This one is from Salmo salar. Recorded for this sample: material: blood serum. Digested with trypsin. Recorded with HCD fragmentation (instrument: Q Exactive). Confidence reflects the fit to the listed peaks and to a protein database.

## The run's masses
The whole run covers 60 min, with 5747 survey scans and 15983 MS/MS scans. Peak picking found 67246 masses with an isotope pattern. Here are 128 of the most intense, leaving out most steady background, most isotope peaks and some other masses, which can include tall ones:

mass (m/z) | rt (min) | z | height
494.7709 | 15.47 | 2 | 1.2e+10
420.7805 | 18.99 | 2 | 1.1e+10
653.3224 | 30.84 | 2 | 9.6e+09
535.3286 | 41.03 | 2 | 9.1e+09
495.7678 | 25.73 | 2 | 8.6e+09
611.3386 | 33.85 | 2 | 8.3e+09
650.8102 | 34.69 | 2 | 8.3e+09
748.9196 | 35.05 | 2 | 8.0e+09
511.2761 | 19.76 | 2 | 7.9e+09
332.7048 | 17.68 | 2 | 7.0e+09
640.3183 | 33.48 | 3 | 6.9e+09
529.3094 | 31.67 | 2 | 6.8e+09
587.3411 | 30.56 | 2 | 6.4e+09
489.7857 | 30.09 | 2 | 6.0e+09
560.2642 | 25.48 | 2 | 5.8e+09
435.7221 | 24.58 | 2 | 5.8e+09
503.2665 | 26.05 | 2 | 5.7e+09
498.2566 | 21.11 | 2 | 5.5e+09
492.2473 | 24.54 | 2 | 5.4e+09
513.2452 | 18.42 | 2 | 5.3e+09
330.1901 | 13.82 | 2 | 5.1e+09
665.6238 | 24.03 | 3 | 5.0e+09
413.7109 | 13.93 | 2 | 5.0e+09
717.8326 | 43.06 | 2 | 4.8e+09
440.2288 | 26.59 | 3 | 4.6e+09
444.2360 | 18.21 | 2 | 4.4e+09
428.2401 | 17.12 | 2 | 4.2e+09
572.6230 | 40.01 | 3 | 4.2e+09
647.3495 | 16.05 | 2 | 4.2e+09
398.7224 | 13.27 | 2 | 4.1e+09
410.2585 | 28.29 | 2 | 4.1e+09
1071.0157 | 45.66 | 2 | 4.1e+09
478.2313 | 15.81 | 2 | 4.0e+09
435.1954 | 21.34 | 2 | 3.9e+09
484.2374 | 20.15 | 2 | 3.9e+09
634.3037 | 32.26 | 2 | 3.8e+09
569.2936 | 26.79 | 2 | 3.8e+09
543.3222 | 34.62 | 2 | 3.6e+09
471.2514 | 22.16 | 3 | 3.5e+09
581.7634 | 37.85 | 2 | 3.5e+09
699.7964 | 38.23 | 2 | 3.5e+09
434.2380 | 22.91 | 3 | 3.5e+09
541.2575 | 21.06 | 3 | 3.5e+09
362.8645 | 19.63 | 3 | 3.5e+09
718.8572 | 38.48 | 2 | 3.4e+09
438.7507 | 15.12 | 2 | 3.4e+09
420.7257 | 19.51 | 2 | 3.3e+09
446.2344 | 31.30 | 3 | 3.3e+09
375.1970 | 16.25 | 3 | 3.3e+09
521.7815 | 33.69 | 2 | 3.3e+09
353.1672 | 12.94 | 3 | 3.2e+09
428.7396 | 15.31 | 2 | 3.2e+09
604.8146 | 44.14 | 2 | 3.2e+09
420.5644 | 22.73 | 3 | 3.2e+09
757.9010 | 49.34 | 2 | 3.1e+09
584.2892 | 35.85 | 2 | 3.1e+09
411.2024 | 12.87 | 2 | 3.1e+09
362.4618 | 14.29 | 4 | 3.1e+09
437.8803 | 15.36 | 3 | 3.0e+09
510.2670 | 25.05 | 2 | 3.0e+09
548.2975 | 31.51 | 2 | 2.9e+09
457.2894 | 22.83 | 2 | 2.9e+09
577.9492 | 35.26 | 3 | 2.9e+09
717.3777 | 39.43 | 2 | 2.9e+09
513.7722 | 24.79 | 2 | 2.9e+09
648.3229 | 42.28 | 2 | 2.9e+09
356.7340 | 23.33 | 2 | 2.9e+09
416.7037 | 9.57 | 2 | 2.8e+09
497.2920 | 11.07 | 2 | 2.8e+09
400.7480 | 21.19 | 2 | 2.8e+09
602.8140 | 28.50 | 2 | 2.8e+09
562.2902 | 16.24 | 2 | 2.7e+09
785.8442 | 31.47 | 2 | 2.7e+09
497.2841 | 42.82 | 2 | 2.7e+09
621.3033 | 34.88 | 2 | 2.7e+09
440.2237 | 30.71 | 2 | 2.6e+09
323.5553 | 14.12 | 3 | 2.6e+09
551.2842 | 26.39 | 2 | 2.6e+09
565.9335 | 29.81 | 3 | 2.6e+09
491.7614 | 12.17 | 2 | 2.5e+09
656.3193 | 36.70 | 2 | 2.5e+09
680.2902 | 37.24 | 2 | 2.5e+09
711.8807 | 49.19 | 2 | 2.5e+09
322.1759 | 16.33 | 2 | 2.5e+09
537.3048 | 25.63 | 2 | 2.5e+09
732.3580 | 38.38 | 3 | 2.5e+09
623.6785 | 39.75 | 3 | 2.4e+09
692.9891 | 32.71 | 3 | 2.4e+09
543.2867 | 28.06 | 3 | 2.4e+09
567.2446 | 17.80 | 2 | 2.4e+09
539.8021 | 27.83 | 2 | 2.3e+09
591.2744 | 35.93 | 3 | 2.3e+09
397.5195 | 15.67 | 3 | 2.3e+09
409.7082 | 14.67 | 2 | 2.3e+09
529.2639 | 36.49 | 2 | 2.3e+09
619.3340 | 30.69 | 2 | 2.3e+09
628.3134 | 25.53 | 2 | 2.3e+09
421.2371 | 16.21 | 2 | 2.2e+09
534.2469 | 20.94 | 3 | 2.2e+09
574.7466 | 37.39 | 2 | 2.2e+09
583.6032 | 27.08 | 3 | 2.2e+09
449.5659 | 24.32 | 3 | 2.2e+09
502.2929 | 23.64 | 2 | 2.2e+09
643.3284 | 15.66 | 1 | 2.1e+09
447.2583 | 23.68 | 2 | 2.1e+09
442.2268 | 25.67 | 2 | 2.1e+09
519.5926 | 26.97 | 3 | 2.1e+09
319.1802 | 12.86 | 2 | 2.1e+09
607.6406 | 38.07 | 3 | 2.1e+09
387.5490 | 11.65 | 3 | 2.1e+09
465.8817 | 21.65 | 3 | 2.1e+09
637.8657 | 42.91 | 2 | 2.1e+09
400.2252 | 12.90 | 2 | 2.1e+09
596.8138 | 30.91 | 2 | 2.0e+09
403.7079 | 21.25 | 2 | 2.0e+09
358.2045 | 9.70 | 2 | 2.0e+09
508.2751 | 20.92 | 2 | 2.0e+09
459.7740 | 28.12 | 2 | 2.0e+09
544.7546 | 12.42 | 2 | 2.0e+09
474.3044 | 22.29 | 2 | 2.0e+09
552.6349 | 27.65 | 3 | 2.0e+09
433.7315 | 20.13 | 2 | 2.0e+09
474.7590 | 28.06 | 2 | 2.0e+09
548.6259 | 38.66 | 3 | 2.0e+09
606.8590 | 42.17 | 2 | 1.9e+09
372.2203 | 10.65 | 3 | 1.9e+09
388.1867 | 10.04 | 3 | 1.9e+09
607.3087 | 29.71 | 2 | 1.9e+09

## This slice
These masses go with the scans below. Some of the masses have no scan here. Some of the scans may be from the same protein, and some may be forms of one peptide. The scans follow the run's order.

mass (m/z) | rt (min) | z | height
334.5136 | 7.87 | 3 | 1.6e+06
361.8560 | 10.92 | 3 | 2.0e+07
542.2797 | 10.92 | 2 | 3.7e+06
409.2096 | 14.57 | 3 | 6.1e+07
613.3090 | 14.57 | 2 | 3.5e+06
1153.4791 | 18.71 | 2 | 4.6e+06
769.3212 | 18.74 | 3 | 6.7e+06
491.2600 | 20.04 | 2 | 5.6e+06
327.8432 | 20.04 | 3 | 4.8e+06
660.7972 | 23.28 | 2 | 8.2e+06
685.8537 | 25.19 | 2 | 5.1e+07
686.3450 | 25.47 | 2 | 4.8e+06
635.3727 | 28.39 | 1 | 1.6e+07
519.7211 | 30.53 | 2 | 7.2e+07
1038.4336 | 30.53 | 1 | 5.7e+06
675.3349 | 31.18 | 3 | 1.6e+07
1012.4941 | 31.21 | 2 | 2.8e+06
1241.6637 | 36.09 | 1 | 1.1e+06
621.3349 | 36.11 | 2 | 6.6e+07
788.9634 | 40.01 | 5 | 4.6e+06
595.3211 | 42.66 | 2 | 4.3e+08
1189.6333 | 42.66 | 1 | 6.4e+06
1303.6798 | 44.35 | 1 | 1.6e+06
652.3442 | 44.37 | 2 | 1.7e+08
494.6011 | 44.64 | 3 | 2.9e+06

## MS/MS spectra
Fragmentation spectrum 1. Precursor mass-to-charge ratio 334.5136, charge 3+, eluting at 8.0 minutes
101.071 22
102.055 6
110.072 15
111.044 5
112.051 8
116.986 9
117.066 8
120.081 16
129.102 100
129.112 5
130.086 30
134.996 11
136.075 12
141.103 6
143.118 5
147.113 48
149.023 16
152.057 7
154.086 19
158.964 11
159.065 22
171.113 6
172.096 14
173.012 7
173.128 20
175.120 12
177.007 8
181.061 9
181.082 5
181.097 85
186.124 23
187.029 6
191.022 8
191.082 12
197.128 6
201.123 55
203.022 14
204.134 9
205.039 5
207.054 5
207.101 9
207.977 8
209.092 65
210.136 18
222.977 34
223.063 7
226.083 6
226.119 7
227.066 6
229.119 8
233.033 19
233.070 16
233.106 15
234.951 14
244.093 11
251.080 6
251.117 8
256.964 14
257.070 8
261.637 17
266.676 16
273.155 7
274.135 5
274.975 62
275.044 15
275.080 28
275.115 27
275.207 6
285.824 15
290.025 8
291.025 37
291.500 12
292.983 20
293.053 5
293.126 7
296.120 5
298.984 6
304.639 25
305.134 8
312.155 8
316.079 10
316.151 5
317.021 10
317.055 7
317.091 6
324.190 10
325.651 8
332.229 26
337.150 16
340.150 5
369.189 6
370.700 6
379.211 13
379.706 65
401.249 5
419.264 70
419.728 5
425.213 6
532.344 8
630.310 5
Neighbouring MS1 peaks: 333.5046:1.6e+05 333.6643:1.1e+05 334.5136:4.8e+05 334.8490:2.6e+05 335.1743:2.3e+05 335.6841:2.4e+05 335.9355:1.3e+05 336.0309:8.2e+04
Peptide call: EPQDLSGKK
Confidence: 99%
Not ruled out: none
Source protein: Pentraxin family member (CRP, B5X672)
Assigned peaks:
y1 147.113
y2 275.207
y3 332.229
y4 419.264
y4²⁺ 210.136
y5 532.344
y5²⁺ 266.676
y6²⁺ 324.190
y8³⁺ 291.500
y1-H2O 129.102
y1-NH3 130.086
y4-H2O 401.249
y7-H2O²⁺ 379.211
y7-NH3²⁺ 379.706
b2-H2O 209.092
b3-H2O 337.150
a1 102.055
internal SGK 273.155
internal DLS 316.151
immonium Q 101.071

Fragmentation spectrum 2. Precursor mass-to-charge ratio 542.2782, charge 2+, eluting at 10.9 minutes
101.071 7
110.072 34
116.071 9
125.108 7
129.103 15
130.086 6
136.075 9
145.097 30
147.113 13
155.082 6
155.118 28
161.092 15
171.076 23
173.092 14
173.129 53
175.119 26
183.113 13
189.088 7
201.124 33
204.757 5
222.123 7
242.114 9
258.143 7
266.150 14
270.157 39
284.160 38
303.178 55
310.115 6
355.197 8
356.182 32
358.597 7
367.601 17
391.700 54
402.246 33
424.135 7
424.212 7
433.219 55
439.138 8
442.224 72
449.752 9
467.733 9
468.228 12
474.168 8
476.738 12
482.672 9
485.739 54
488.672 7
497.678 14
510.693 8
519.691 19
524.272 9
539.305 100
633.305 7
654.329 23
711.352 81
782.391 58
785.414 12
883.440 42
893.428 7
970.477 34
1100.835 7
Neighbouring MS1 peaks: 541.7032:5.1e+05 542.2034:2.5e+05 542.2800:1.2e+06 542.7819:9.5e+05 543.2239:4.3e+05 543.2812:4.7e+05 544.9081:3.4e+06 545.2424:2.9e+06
Peptide call: LSTAGDHVGAR
Confidence: 99%
Not ruled out: none
Source protein: Complement component C8 alpha chain (c8a, A0A1S3LZ65)
Assigned peaks:
y1 175.119
y3 303.178
y4 402.246
y5 539.305
y5²⁺ 270.157
y6 654.329
y7 711.352
y7²⁺ 356.182
y8 782.391
y8²⁺ 391.700
y9 883.440
y9²⁺ 442.224
y10 970.477
y10²⁺ 485.739
b2 201.124
y9-H2O²⁺ 433.219
y10-H2O²⁺ 476.738
b2-H2O 183.113
b3-H2O 284.160
b4-H2O 355.197
a2 173.129
internal TA-CO 145.097
internal TA-H2O 155.082
internal ST-CO 161.092
internal ST-H2O 171.076
internal TA 173.092
internal ST 189.088
internal GDH 310.115
immonium H 110.072

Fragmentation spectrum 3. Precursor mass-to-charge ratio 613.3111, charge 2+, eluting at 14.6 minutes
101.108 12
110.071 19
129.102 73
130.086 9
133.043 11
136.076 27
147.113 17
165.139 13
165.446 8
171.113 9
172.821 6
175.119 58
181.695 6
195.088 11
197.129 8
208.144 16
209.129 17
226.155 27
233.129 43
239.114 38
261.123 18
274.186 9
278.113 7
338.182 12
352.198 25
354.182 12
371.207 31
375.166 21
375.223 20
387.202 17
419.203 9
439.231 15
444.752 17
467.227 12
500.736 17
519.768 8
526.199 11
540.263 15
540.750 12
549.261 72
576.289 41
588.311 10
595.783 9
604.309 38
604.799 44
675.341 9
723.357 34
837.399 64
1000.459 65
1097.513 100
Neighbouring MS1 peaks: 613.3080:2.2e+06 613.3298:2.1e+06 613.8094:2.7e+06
Peptide call: KPYNFHTYR
Confidence: 99%
Not ruled out: none
Source protein: Complement component C8 alpha chain (c8a, A0A1S3LZ65)
Assigned peaks:
y1 175.119
y2 338.182
y3 439.231
y4 576.289
y5 723.357
y6 837.399
y6²⁺ 419.203
y7 1000.459
y7²⁺ 500.736
y8 1097.513
y8²⁺ 549.261
b2 226.155
y8-NH3²⁺ 540.750
b2-H2O 208.144
b2-NH3 209.129
b3-H2O 371.207
a1 101.108
prec-H2O²⁺ 604.309
prec-NH3²⁺ 604.799
internal PY-CO 233.129
internal HT 239.114
internal PY 261.123
internal YN 278.113
internal PYN 375.166
immonium H 110.071
immonium Y 136.076

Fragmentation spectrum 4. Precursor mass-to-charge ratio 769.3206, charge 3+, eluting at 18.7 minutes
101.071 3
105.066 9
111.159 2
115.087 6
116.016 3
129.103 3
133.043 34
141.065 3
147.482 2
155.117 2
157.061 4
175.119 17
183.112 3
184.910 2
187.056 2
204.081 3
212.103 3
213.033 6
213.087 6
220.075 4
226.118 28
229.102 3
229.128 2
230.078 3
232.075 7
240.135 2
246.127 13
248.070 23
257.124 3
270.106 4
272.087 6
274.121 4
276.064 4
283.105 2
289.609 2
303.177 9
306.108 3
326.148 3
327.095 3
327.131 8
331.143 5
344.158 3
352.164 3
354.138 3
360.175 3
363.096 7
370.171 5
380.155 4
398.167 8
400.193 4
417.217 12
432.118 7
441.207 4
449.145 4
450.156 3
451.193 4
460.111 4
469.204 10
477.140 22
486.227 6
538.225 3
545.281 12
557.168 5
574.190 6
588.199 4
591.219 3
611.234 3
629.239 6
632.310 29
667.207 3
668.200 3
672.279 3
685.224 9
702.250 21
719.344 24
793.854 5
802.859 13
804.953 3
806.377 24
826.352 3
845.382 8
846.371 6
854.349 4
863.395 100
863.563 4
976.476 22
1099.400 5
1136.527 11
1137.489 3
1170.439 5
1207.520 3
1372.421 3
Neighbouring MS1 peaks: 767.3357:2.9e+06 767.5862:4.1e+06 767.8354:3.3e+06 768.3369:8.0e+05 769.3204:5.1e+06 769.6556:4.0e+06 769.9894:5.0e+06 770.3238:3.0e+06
Peptide call: SC(cam)DNPQPDGGAAC(cam)LGSSSQNQR
Confidence: 99%
Not ruled out: none
Source protein: Complement component C8 alpha chain (c8a, A0A1S3LZ65)
Assigned peaks:
y1 175.119
y2 303.177
y3 417.217
y4 545.281
y5 632.310
y6 719.344
y6²⁺ 360.175
y7 806.377
y8 863.395
y9 976.476
y16²⁺ 802.859
b2 248.070
b3 363.096
b4 477.140
b5 574.190
b6 702.250
b11 1099.400
b12 1170.439
y3-NH3 400.193
y8-H2O 845.382
y8-NH3 846.371
y16-H2O²⁺ 793.854
b4-NH3 460.111
b5-NH3 557.168
b6-NH3 685.224
a2 220.075
a4 449.145
internal AC(cam)-CO 204.081
internal NP 212.103
internal PD 213.087
internal PQ 226.118
internal DN 230.078
internal AC(cam) 232.075
internal C(cam)L-CO 246.127
internal GGAA 257.124
internal PDG 270.106
internal C(cam)L 274.121
internal C(cam)D 276.064
internal DNP 327.131
internal C(cam)LG 331.143
internal QPDG 398.167
internal PDGGAA 469.204
immonium Q 101.071
immonium C(cam) 133.043

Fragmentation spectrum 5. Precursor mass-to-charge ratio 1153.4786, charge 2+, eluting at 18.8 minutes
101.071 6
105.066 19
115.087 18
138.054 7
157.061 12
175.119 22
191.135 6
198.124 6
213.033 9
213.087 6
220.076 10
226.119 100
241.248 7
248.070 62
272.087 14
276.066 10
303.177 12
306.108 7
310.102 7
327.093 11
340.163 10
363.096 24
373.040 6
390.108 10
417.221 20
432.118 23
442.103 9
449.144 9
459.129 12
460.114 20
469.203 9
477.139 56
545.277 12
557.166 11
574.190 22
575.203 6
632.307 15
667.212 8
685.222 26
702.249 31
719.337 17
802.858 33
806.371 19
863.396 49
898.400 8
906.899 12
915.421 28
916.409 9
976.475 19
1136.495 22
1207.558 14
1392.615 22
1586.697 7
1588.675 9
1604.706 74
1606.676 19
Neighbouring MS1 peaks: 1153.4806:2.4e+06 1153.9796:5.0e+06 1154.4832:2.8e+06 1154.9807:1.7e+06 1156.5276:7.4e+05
Same neutral mass as scan 4, at another charge and at about the same time. The peaks in common include that scan's y3, y4, y5, y6, y7, y8, y9 and y16²⁺.
Peptide call: SC(cam)DNPQPDGGAAC(cam)LGSSSQNQR
Confidence: 99%
Not ruled out: none
Source protein: Complement component C8 alpha chain (c8a, A0A1S3LZ65)
Assigned peaks:
y1 175.119
y2 303.177
y3 417.221
y4 545.277
y5 632.307
y6 719.337
y7 806.371
y8 863.396
y9 976.475
y10 1136.495
y11 1207.558
y14 1392.615
y16 1604.706
y16²⁺ 802.858
y18²⁺ 915.421
b2 248.070
b3 363.096
b4 477.139
b5 574.190
b6 702.249
y16-H2O 1586.697
y18-NH3²⁺ 906.899
b4-H2O 459.129
b4-NH3 460.114
b5-NH3 557.166
b6-NH3 685.222
a2 220.076
a4 449.144
internal PQ-CO 198.124
internal PD 213.087
internal PQ 226.119
internal C(cam)D 276.066
internal NPQ 340.163
internal C(cam)DN 390.108
internal PDGGAA 469.203
immonium Q 101.071

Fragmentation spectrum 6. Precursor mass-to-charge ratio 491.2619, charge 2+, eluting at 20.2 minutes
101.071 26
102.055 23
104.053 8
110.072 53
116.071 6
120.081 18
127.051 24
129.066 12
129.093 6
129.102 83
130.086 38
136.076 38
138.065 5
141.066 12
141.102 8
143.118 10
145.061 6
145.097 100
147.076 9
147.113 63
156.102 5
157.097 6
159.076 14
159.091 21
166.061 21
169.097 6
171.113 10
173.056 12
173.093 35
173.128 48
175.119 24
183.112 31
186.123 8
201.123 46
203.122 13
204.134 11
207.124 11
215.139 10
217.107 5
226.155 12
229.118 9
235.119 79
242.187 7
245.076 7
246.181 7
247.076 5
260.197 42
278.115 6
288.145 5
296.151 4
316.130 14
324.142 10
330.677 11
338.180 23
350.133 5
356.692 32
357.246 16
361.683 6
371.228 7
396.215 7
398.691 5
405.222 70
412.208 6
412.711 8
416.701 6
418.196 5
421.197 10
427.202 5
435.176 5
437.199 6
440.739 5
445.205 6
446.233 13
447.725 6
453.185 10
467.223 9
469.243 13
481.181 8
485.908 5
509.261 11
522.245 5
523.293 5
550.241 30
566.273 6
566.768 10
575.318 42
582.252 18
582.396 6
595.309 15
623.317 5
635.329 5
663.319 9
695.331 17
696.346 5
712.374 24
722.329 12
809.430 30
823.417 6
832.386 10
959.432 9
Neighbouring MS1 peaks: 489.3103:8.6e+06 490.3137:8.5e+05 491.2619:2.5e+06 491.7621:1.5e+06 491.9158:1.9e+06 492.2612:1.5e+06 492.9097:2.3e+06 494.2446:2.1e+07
Peptide call: TAPHWEIK
Confidence: 99%
Not ruled out: none
Source protein: Selenoprotein Pb (selenop2, A0A1S3LYL7)
Assigned peaks:
y1 147.113
y2 260.197
y4 575.318
y5 712.374
y5²⁺ 356.692
y6 809.430
y6²⁺ 405.222
y7²⁺ 440.739
b2 173.093
b6 722.329
y1-H2O 129.102
y1-NH3 130.086
y2-H2O 242.187
y3-H2O 371.228
y6-H2O²⁺ 396.215
b5-H2O²⁺ 288.145
a2 145.097
internal PHW 421.197
internal HWE-H2O 435.176
internal HWE 453.185
internal PHWE 550.241
internal HWEI 566.273
immonium E 102.055
immonium H 110.072
immonium W 159.091

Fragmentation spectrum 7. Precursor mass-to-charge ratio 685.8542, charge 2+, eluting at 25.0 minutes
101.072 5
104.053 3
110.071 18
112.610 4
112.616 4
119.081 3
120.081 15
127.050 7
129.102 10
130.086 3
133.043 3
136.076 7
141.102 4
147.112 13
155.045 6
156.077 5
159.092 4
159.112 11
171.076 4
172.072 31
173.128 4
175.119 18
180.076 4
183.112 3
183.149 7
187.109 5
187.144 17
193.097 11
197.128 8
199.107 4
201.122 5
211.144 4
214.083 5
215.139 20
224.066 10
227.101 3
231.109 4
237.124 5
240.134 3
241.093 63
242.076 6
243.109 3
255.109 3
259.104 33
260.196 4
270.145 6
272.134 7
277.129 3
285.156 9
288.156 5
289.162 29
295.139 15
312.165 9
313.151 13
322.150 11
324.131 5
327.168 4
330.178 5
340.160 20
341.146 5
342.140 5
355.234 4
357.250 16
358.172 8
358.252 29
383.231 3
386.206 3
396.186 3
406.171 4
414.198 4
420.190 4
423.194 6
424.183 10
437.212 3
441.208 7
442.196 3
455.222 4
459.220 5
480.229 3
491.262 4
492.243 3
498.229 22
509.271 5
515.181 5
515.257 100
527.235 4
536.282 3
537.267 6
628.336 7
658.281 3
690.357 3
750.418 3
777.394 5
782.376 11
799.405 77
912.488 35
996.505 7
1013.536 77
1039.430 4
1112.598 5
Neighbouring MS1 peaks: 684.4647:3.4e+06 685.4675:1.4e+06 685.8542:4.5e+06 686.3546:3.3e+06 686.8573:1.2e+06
Peptide call: GNSVTINGLPENR
Confidence: 99%
Not ruled out: none
Source protein: Pentraxin family member (CRP, B5X672)
Assigned peaks:
y1 175.119
y2 289.162
y4 515.257
y5 628.336
y7 799.405
y8 912.488
y9 1013.536
y10 1112.598
b2 172.072
b3 259.104
b4 358.172
b5 459.220
y2-NH3 272.134
y4-NH3 498.229
y7-NH3 782.376
y9-NH3 996.505
b2-NH3 155.045
b3-H2O 241.093
b3-NH3 242.076
b4-H2O 340.160
b4-NH3 341.146
b5-H2O 441.208
b5-NH3 442.196
a3 231.109
a4 330.178
internal SV-CO 159.112
internal VT-CO 173.128
internal VT-H2O 183.112
internal LP-CO 183.149
internal SV 187.109
internal TI-CO 187.144
internal TI-H2O 197.128
internal PE-CO 199.107
internal VT 201.122
internal LP 211.144
internal TI 215.139
internal PE 227.101
internal SVT-H2O 270.145
internal ING 285.156
internal SVT 288.156
internal TING 386.206

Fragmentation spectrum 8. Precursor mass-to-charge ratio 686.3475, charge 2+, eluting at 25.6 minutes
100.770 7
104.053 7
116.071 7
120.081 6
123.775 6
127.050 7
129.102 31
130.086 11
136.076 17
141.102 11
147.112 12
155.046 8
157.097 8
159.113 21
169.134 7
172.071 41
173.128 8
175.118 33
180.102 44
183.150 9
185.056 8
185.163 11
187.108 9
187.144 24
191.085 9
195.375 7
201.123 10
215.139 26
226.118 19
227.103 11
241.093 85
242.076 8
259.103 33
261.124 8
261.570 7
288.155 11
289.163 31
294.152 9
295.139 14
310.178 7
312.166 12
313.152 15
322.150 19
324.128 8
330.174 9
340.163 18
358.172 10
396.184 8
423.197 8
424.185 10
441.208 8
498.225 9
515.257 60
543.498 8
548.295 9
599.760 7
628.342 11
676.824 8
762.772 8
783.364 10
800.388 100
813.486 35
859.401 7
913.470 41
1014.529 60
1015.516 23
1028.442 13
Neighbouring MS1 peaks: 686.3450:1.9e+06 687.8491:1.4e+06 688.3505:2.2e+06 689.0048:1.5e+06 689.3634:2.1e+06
Relative to scan 7, this peptide measures about 0.99 Da heavier. Recurring here: that scan's b2, b3, b4, y1, y2, y4 and y5. Shifted by that mass: scan 7's y7 to 800.388, y8 to 913.470, y9 to 1014.529.
Peptide call: GNSVTIN(deam)GLPENR
Confidence: 90%
Not ruled out: none
Source protein: Pentraxin family member (CRP, B5X672)
Assigned peaks:
y1 175.118
y2 289.163
y4 515.257
y5 628.342
y7 800.388
y8 913.470
y9 1014.529
b2 172.071
b3 259.103
b4 358.172
y4-NH3 498.225
y7-NH3 783.364
y10-H2O²⁺ 548.295
b2-NH3 155.046
b3-H2O 241.093
b3-NH3 242.076
b4-H2O 340.163
b5-H2O 441.208
a4 330.174
internal SV-CO 159.113
internal VT-CO 173.128
internal SV 187.108
internal TI-CO 187.144
internal VT 201.123
internal TI 215.139
internal PE 227.103
internal SVT 288.155

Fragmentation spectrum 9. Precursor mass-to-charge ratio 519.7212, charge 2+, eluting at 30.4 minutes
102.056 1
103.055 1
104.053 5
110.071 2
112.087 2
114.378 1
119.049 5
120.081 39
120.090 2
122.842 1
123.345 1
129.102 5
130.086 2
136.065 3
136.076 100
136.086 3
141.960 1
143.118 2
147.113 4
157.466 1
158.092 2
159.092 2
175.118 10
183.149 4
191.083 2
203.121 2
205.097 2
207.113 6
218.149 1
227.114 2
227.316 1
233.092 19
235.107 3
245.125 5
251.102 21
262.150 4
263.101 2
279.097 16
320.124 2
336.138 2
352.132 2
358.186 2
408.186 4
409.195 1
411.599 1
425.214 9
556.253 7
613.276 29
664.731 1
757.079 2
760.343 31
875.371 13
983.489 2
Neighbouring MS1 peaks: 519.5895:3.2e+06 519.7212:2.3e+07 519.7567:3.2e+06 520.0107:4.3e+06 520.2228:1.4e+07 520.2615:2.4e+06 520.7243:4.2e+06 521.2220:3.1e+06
Peptide call: YDFGMYSR
Confidence: 99%
Not ruled out: none
Source protein: Complement component C8 alpha chain (c8a, A0A1S3LZ65)
Assigned peaks:
y1 175.118
y2 262.150
y3 425.214
y4 556.253
y5 613.276
y6 760.343
y7 875.371
b2 279.097
y1-NH3 158.092
y2-NH3 245.125
y3-NH3 408.186
a2 251.102
internal FG 205.097
internal DF-CO 235.107
internal DF 263.101
internal DFG 320.124
internal FGM 336.138
internal GMY 352.132
immonium M 104.053
immonium R-NH3 112.087
immonium F 120.081
immonium Y 136.076

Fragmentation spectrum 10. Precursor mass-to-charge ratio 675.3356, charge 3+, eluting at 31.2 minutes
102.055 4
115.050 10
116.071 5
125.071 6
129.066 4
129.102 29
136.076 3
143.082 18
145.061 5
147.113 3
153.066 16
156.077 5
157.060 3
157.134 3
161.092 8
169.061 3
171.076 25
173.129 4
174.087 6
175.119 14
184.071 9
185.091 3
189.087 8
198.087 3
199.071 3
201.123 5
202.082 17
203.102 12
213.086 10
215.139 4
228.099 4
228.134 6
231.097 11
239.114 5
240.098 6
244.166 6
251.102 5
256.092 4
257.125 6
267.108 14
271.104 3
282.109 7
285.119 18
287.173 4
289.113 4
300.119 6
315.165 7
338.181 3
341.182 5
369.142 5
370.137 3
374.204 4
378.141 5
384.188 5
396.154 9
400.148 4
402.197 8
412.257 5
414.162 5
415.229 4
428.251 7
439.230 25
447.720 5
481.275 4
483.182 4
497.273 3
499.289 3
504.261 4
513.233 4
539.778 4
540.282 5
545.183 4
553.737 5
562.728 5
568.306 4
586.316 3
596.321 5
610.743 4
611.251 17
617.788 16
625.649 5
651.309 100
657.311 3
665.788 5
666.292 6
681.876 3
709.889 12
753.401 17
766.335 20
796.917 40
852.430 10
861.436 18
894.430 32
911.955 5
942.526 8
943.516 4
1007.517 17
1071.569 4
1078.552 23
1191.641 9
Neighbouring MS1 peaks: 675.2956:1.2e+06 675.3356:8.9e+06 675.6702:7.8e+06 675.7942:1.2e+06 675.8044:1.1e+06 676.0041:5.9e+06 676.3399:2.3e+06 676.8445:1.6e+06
Peptide call: GGSTESSGGLLAIKDPDTYR
Confidence: 99%
Not ruled out: none
Source protein: Complement component C8 alpha chain (c8a, A0A1S3LZ65)
Assigned peaks:
y1 175.119
y2 338.181
y3 439.230
y5 651.309
y6 766.335
y7 894.430
y7²⁺ 447.720
y8 1007.517
y8²⁺ 504.261
y9 1078.552
y9²⁺ 539.778
y10 1191.641
y10²⁺ 596.321
y13²⁺ 709.889
y14²⁺ 753.401
y15²⁺ 796.917
y16²⁺ 861.436
y17²⁺ 911.955
b2 115.050
b3 202.082
y16-H2O²⁺ 852.430
b3-H2O 184.071
b4-H2O 285.119
b5-H2O 414.162
a3 174.087
internal GS 145.061
internal ST-CO 161.092
internal ST-H2O 171.076
internal DP-CO 185.091
internal ST 189.087
internal TE-CO 203.102
internal DP 213.086
internal GGL 228.134
internal TE 231.097
internal SSGG 289.113
internal SGGL 315.165
internal KDP 341.182
internal AIKD 428.251
immonium E 102.055
immonium Y 136.076

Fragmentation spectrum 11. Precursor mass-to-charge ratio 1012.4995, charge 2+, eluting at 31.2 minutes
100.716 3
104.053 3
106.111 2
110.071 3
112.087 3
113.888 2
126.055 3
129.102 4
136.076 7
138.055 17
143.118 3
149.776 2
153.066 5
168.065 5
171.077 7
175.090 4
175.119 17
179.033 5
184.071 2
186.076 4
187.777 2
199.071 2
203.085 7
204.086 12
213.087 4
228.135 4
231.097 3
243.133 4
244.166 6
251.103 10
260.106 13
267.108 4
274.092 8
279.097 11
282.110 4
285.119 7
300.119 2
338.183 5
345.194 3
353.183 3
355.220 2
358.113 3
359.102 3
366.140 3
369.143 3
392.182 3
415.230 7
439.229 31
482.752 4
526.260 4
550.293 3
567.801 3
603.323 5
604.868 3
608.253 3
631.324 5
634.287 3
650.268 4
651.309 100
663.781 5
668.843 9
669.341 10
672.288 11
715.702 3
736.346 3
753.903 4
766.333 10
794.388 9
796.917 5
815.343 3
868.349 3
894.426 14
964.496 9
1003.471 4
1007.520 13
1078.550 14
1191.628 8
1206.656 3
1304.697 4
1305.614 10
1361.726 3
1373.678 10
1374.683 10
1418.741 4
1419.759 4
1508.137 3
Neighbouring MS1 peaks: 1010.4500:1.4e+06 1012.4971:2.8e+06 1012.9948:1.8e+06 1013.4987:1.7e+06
The same neutral mass as scan 10, in a different charge state and at about the same time. Shared peaks include scan 10's y3, y5, y6, y7, y8, y9, y10 and y15²⁺.
Peptide call: GGSTESSGGLLAIKDPDTYR
Confidence: 99%
Not ruled out: none
Source protein: Complement component C8 alpha chain (c8a, A0A1S3LZ65)
Assigned peaks:
y1 175.119
y2 338.183
y3 439.229
y5 651.309
y6 766.333
y7 894.426
y8 1007.520
y9 1078.550
y10 1191.628
y11 1304.697
y12 1361.726
y13 1418.741
y15²⁺ 796.917
b15 1373.678
y5-NH3 634.287
b3-H2O 184.071
b4-H2O 285.119
b10-H2O 815.343
internal DP 213.087
internal GGL 228.135
internal TE 231.097
immonium R-NH3 112.087
immonium Y 136.076
b15 13C 1374.683

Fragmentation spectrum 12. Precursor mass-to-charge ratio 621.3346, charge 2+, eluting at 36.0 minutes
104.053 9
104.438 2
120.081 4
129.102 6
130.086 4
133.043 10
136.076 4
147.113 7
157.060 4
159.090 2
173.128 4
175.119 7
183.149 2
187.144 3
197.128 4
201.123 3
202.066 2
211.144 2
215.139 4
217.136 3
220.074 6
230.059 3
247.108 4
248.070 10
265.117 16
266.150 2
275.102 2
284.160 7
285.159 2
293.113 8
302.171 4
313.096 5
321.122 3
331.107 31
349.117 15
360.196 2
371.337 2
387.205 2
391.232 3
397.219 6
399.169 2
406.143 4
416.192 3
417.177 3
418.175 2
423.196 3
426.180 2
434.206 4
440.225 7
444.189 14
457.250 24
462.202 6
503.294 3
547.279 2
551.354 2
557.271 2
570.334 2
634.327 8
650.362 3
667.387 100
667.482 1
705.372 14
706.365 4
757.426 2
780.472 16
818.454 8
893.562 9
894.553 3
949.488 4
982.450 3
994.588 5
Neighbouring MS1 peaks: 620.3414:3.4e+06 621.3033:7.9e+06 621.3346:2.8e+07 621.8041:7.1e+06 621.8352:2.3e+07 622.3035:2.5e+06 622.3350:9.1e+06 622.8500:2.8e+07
Peptide call: C(cam)STLLPIPGAGR
Confidence: 99%
Not ruled out: none
Source protein: Complement component C8 alpha chain (c8a, A0A1S3LZ65)
Assigned peaks:
y1 175.119
y4 360.196
y5 457.250
y6 570.334
y7 667.387
y8 780.472
y9 893.562
b2 248.070
b3 349.117
b4 462.202
y5-NH3 440.225
y7-NH3 650.362
b2-H2O 230.059
b3-H2O 331.107
b4-H2O 444.189
b5-H2O 557.271
a1 133.043
a2 220.074
a3 321.122
a4 434.206
internal LP-CO 183.149
internal TL-CO 187.144
internal TL-H2O 197.128
internal LP 211.144
internal TL 215.139
internal STL-H2O 284.160
internal STL 302.171
Further peaks fit a co-eluting peptide: EYMIAMQSLR, charge 2, m/z 621.30; its peaks: b2 293.113, y4 503.294, y6 705.372, y7 818.454, y8 949.488

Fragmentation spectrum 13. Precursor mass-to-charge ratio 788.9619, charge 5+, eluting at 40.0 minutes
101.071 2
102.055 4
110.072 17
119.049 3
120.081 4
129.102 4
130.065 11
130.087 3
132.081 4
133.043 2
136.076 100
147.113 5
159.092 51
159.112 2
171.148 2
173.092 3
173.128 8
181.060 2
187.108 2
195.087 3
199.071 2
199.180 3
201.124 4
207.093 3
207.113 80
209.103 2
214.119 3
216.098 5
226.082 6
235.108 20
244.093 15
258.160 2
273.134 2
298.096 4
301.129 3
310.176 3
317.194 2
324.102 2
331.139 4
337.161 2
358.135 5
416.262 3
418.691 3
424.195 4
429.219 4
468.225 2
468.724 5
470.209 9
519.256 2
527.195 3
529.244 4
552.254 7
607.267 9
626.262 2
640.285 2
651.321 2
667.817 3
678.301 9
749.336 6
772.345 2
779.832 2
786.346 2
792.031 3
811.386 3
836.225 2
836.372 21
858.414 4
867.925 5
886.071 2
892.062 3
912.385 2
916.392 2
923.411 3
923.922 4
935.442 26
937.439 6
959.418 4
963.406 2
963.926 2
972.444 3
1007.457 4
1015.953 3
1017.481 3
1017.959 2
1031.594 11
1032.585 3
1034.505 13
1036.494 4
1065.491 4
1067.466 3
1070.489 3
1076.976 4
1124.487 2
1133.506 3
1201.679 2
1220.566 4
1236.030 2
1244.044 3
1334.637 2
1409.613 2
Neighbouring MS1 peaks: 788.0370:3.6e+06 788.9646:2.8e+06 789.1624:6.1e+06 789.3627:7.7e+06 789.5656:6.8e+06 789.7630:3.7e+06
Peptide call: AYSQAHQVSLNSGYHFC(cam)GGSLVNENWVVSAAHC(cam)YK
Confidence: 90%
Not ruled out: none
Source protein: a variant or close relative of Trypsin-1 (P35031)
Assigned peaks:
y1 147.113
y2 310.176
y3 470.209
y4 607.267
y5 678.301
y6 749.336
y7 836.372
y7²⁺ 418.691
y8 935.442
y8²⁺ 468.225
y9 1034.505
y11 1334.637
y11²⁺ 667.817
b2 235.108
b7 786.346
b9 972.444
y1-H2O 129.102
y1-NH3 130.087
y5-NH3²⁺ 331.139
y9-NH3 1017.481
b6-H2O 640.285
b20-H2O²⁺ 1067.466
b21-NH3²⁺ 1124.487
a2 207.113
internal VS-CO 159.112
internal SL-CO 173.128
internal VS 187.108
internal SL 201.124
internal AH 209.103
internal VN 214.119
internal SQ 216.098
internal NE-H2O 226.082
internal NE 244.093
internal YH-CO 273.134
internal HC(cam) 298.096
internal YH 301.129
internal C(cam)Y 324.102
internal QAH 337.161
internal NEN 358.135
internal SQAH 424.195
internal ENWV 529.244
immonium Q 101.071
immonium E 102.055
immonium H 110.072
immonium F 120.081
immonium C(cam) 133.043
immonium Y 136.076
immonium W 159.092

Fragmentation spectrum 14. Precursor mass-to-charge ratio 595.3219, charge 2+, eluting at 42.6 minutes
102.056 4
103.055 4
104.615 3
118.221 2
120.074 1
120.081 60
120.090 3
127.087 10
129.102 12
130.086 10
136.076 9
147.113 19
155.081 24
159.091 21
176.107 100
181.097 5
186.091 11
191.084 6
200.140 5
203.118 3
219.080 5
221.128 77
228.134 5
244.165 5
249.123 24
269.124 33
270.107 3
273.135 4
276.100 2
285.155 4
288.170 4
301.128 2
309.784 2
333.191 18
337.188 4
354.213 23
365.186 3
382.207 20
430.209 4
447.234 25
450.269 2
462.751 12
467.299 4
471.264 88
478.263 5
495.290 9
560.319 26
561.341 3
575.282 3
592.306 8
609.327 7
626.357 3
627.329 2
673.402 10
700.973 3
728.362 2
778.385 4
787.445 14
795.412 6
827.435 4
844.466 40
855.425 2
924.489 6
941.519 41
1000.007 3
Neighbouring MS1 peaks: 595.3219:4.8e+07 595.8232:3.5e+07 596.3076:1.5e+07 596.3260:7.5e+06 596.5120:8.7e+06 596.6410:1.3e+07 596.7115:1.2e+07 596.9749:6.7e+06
Peptide call: FTPGNILNWK
Confidence: 99%
Not ruled out: none
Source protein: Pentraxin family member (CRP, B5X672)
Assigned peaks:
y1 147.113
y2 333.191
y3 447.234
y4 560.319
y5 673.402
y6 787.445
y7 844.466
y8 941.519
y8²⁺ 471.264
b2 249.123
y1-H2O 129.102
y1-NH3 130.086
y3-NH3 430.209
y7-NH3 827.435
y8-NH3 924.489
y8-NH3²⁺ 462.751
a2 221.128
internal PG-CO 127.087
internal PG 155.081
internal NI-CO 200.140
internal NI 228.134
internal PGN 269.124
internal NW-CO 273.135
internal GNI 285.155
internal NW 301.128
internal PGNI 382.207
internal PGNIL 495.290
immonium F 120.081
immonium W 159.091

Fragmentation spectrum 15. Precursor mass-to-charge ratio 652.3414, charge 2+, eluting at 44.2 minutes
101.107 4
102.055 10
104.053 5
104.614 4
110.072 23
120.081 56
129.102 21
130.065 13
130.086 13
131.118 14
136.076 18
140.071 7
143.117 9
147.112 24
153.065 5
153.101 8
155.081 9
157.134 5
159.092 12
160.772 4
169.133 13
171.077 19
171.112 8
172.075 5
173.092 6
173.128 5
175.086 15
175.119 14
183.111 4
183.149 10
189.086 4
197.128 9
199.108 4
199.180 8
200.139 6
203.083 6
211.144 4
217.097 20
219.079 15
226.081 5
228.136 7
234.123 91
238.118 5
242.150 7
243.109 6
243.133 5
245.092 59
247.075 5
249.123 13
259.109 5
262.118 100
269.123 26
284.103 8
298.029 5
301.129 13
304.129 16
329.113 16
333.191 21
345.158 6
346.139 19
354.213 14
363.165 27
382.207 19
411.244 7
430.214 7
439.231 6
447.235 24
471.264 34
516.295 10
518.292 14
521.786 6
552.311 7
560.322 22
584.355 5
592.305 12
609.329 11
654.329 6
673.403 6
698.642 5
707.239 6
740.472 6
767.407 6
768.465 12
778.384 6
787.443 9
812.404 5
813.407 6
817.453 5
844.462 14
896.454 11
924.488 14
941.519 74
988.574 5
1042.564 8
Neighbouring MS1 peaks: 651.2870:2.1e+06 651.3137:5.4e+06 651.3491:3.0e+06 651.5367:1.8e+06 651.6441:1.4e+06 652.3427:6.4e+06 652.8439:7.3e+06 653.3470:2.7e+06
Against scan 14, the neutral mass is about 114.04 Da heavier. Shared peaks include scan 14's y2, y3, y4, y5, y6, y7, y8 and y8²⁺. Shifted by that mass: scan 14's b2 to 363.165 (b3 here).
Peptide call: NFTPGNILNWK
Confidence: 99%
Not ruled out: none
Source protein: Pentraxin family member (CRP, B5X672)
Assigned peaks:
y1 147.112
y2 333.191
y3 447.235
y4 560.322
y5 673.403
y6 787.443
y7 844.462
y8 941.519
y8²⁺ 471.264
y9 1042.564
y9²⁺ 521.786
b2 262.118
b3 363.165
y1-H2O 129.102
y1-NH3 130.086
y8-NH3 924.488
b2-NH3 245.092
b3-H2O 345.158
b3-NH3 346.139
a2 234.123
internal PG 155.081
internal TP-CO 171.112
internal TP 199.108
internal NI-CO 200.139
internal NI 228.136
internal FT 249.123
internal PGN 269.123
internal NW 301.129
internal PGNI 382.207
immonium K 101.107
immonium F 120.081
immonium W 159.092

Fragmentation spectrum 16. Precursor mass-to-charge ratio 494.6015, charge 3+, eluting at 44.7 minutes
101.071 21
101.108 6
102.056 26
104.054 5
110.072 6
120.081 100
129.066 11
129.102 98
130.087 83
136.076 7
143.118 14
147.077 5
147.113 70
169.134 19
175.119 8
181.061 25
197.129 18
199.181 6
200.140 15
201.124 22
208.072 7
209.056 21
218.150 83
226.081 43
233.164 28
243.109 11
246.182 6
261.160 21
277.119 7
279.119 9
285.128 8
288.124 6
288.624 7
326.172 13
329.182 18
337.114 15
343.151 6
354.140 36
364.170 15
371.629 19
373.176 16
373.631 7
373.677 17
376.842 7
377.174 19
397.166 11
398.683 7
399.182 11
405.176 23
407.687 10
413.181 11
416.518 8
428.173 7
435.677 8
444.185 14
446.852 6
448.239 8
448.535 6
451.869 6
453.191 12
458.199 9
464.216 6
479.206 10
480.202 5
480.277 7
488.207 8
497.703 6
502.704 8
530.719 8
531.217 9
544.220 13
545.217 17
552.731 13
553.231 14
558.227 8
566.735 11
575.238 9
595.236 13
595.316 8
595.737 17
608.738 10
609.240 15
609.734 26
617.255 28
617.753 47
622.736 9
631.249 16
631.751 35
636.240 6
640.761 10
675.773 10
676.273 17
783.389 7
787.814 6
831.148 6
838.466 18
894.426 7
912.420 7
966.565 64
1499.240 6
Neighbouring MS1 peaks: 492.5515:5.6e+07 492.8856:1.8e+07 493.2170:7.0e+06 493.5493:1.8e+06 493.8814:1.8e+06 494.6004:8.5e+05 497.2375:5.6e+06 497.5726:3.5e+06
Peptide call: FIIPVETSDSFVK
Confidence: 99%
Not ruled out: none
Source protein: Pentraxin family member (CRP, B5X672)
Assigned peaks:
y1 147.113
y2 246.182
y3²⁺ 197.129
y4 480.277
y5 595.316
y7 783.389
y8 912.420
b2 261.160
y1-H2O 129.102
y1-NH3 130.087
y8-H2O 894.426
a2 233.164
internal PVE 326.172
immonium K 101.108
immonium E 102.056
immonium F 120.081

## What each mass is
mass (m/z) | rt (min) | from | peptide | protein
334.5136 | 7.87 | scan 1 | EPQDLSGKK | CRP
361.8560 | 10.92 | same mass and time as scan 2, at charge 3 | LSTAGDHVGAR | c8a
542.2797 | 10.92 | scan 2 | LSTAGDHVGAR | c8a
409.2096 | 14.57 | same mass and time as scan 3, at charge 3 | KPYNFHTYR | c8a
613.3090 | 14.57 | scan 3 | KPYNFHTYR | c8a
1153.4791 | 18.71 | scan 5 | SC(cam)DNPQPDGGAAC(cam)LGSSSQNQR | c8a
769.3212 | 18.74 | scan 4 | SC(cam)DNPQPDGGAAC(cam)LGSSSQNQR | c8a
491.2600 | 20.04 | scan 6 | TAPHWEIK | selenop2
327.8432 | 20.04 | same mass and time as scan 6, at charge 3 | TAPHWEIK | selenop2
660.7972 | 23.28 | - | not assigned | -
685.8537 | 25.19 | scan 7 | GNSVTINGLPENR | CRP
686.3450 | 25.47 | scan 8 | GNSVTIN(deam)GLPENR | CRP
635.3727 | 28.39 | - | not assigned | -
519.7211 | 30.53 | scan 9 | YDFGMYSR | c8a
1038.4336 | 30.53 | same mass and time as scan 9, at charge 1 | YDFGMYSR | c8a
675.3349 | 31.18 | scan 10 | GGSTESSGGLLAIKDPDTYR | c8a
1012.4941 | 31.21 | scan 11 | GGSTESSGGLLAIKDPDTYR | c8a
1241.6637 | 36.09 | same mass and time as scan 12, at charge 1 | C(cam)STLLPIPGAGR | c8a
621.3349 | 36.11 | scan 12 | C(cam)STLLPIPGAGR | c8a
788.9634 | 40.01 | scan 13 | AYSQAHQVSLNSGYHFC(cam)GGSLVNENWVVSAAHC(cam)YK | a variant or close relative of Trypsin-1 (P35031)
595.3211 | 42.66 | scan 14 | FTPGNILNWK | CRP
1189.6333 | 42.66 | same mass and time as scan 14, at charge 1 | FTPGNILNWK | CRP
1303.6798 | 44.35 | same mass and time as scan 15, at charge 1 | NFTPGNILNWK | CRP
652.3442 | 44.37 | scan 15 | NFTPGNILNWK | CRP
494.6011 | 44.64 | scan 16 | FIIPVETSDSFVK | CRP

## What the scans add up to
- Scans 1, 7, 8, 14, 15 and 16: 5 peptides of Pentraxin family member (CRP, B5X672). These scans cover residues 24-45, 101-113 and 202-212 of its 231 residues.
- Scans 2, 3, 4, 5, 9, 10, 11 and 12: 6 peptides of Complement component C8 alpha chain (c8a, A0A1S3LZ65). These scans cover residues 172-183, 240-248, 352-359, 456-475, 501-511 and 593-614 of its 615 residues.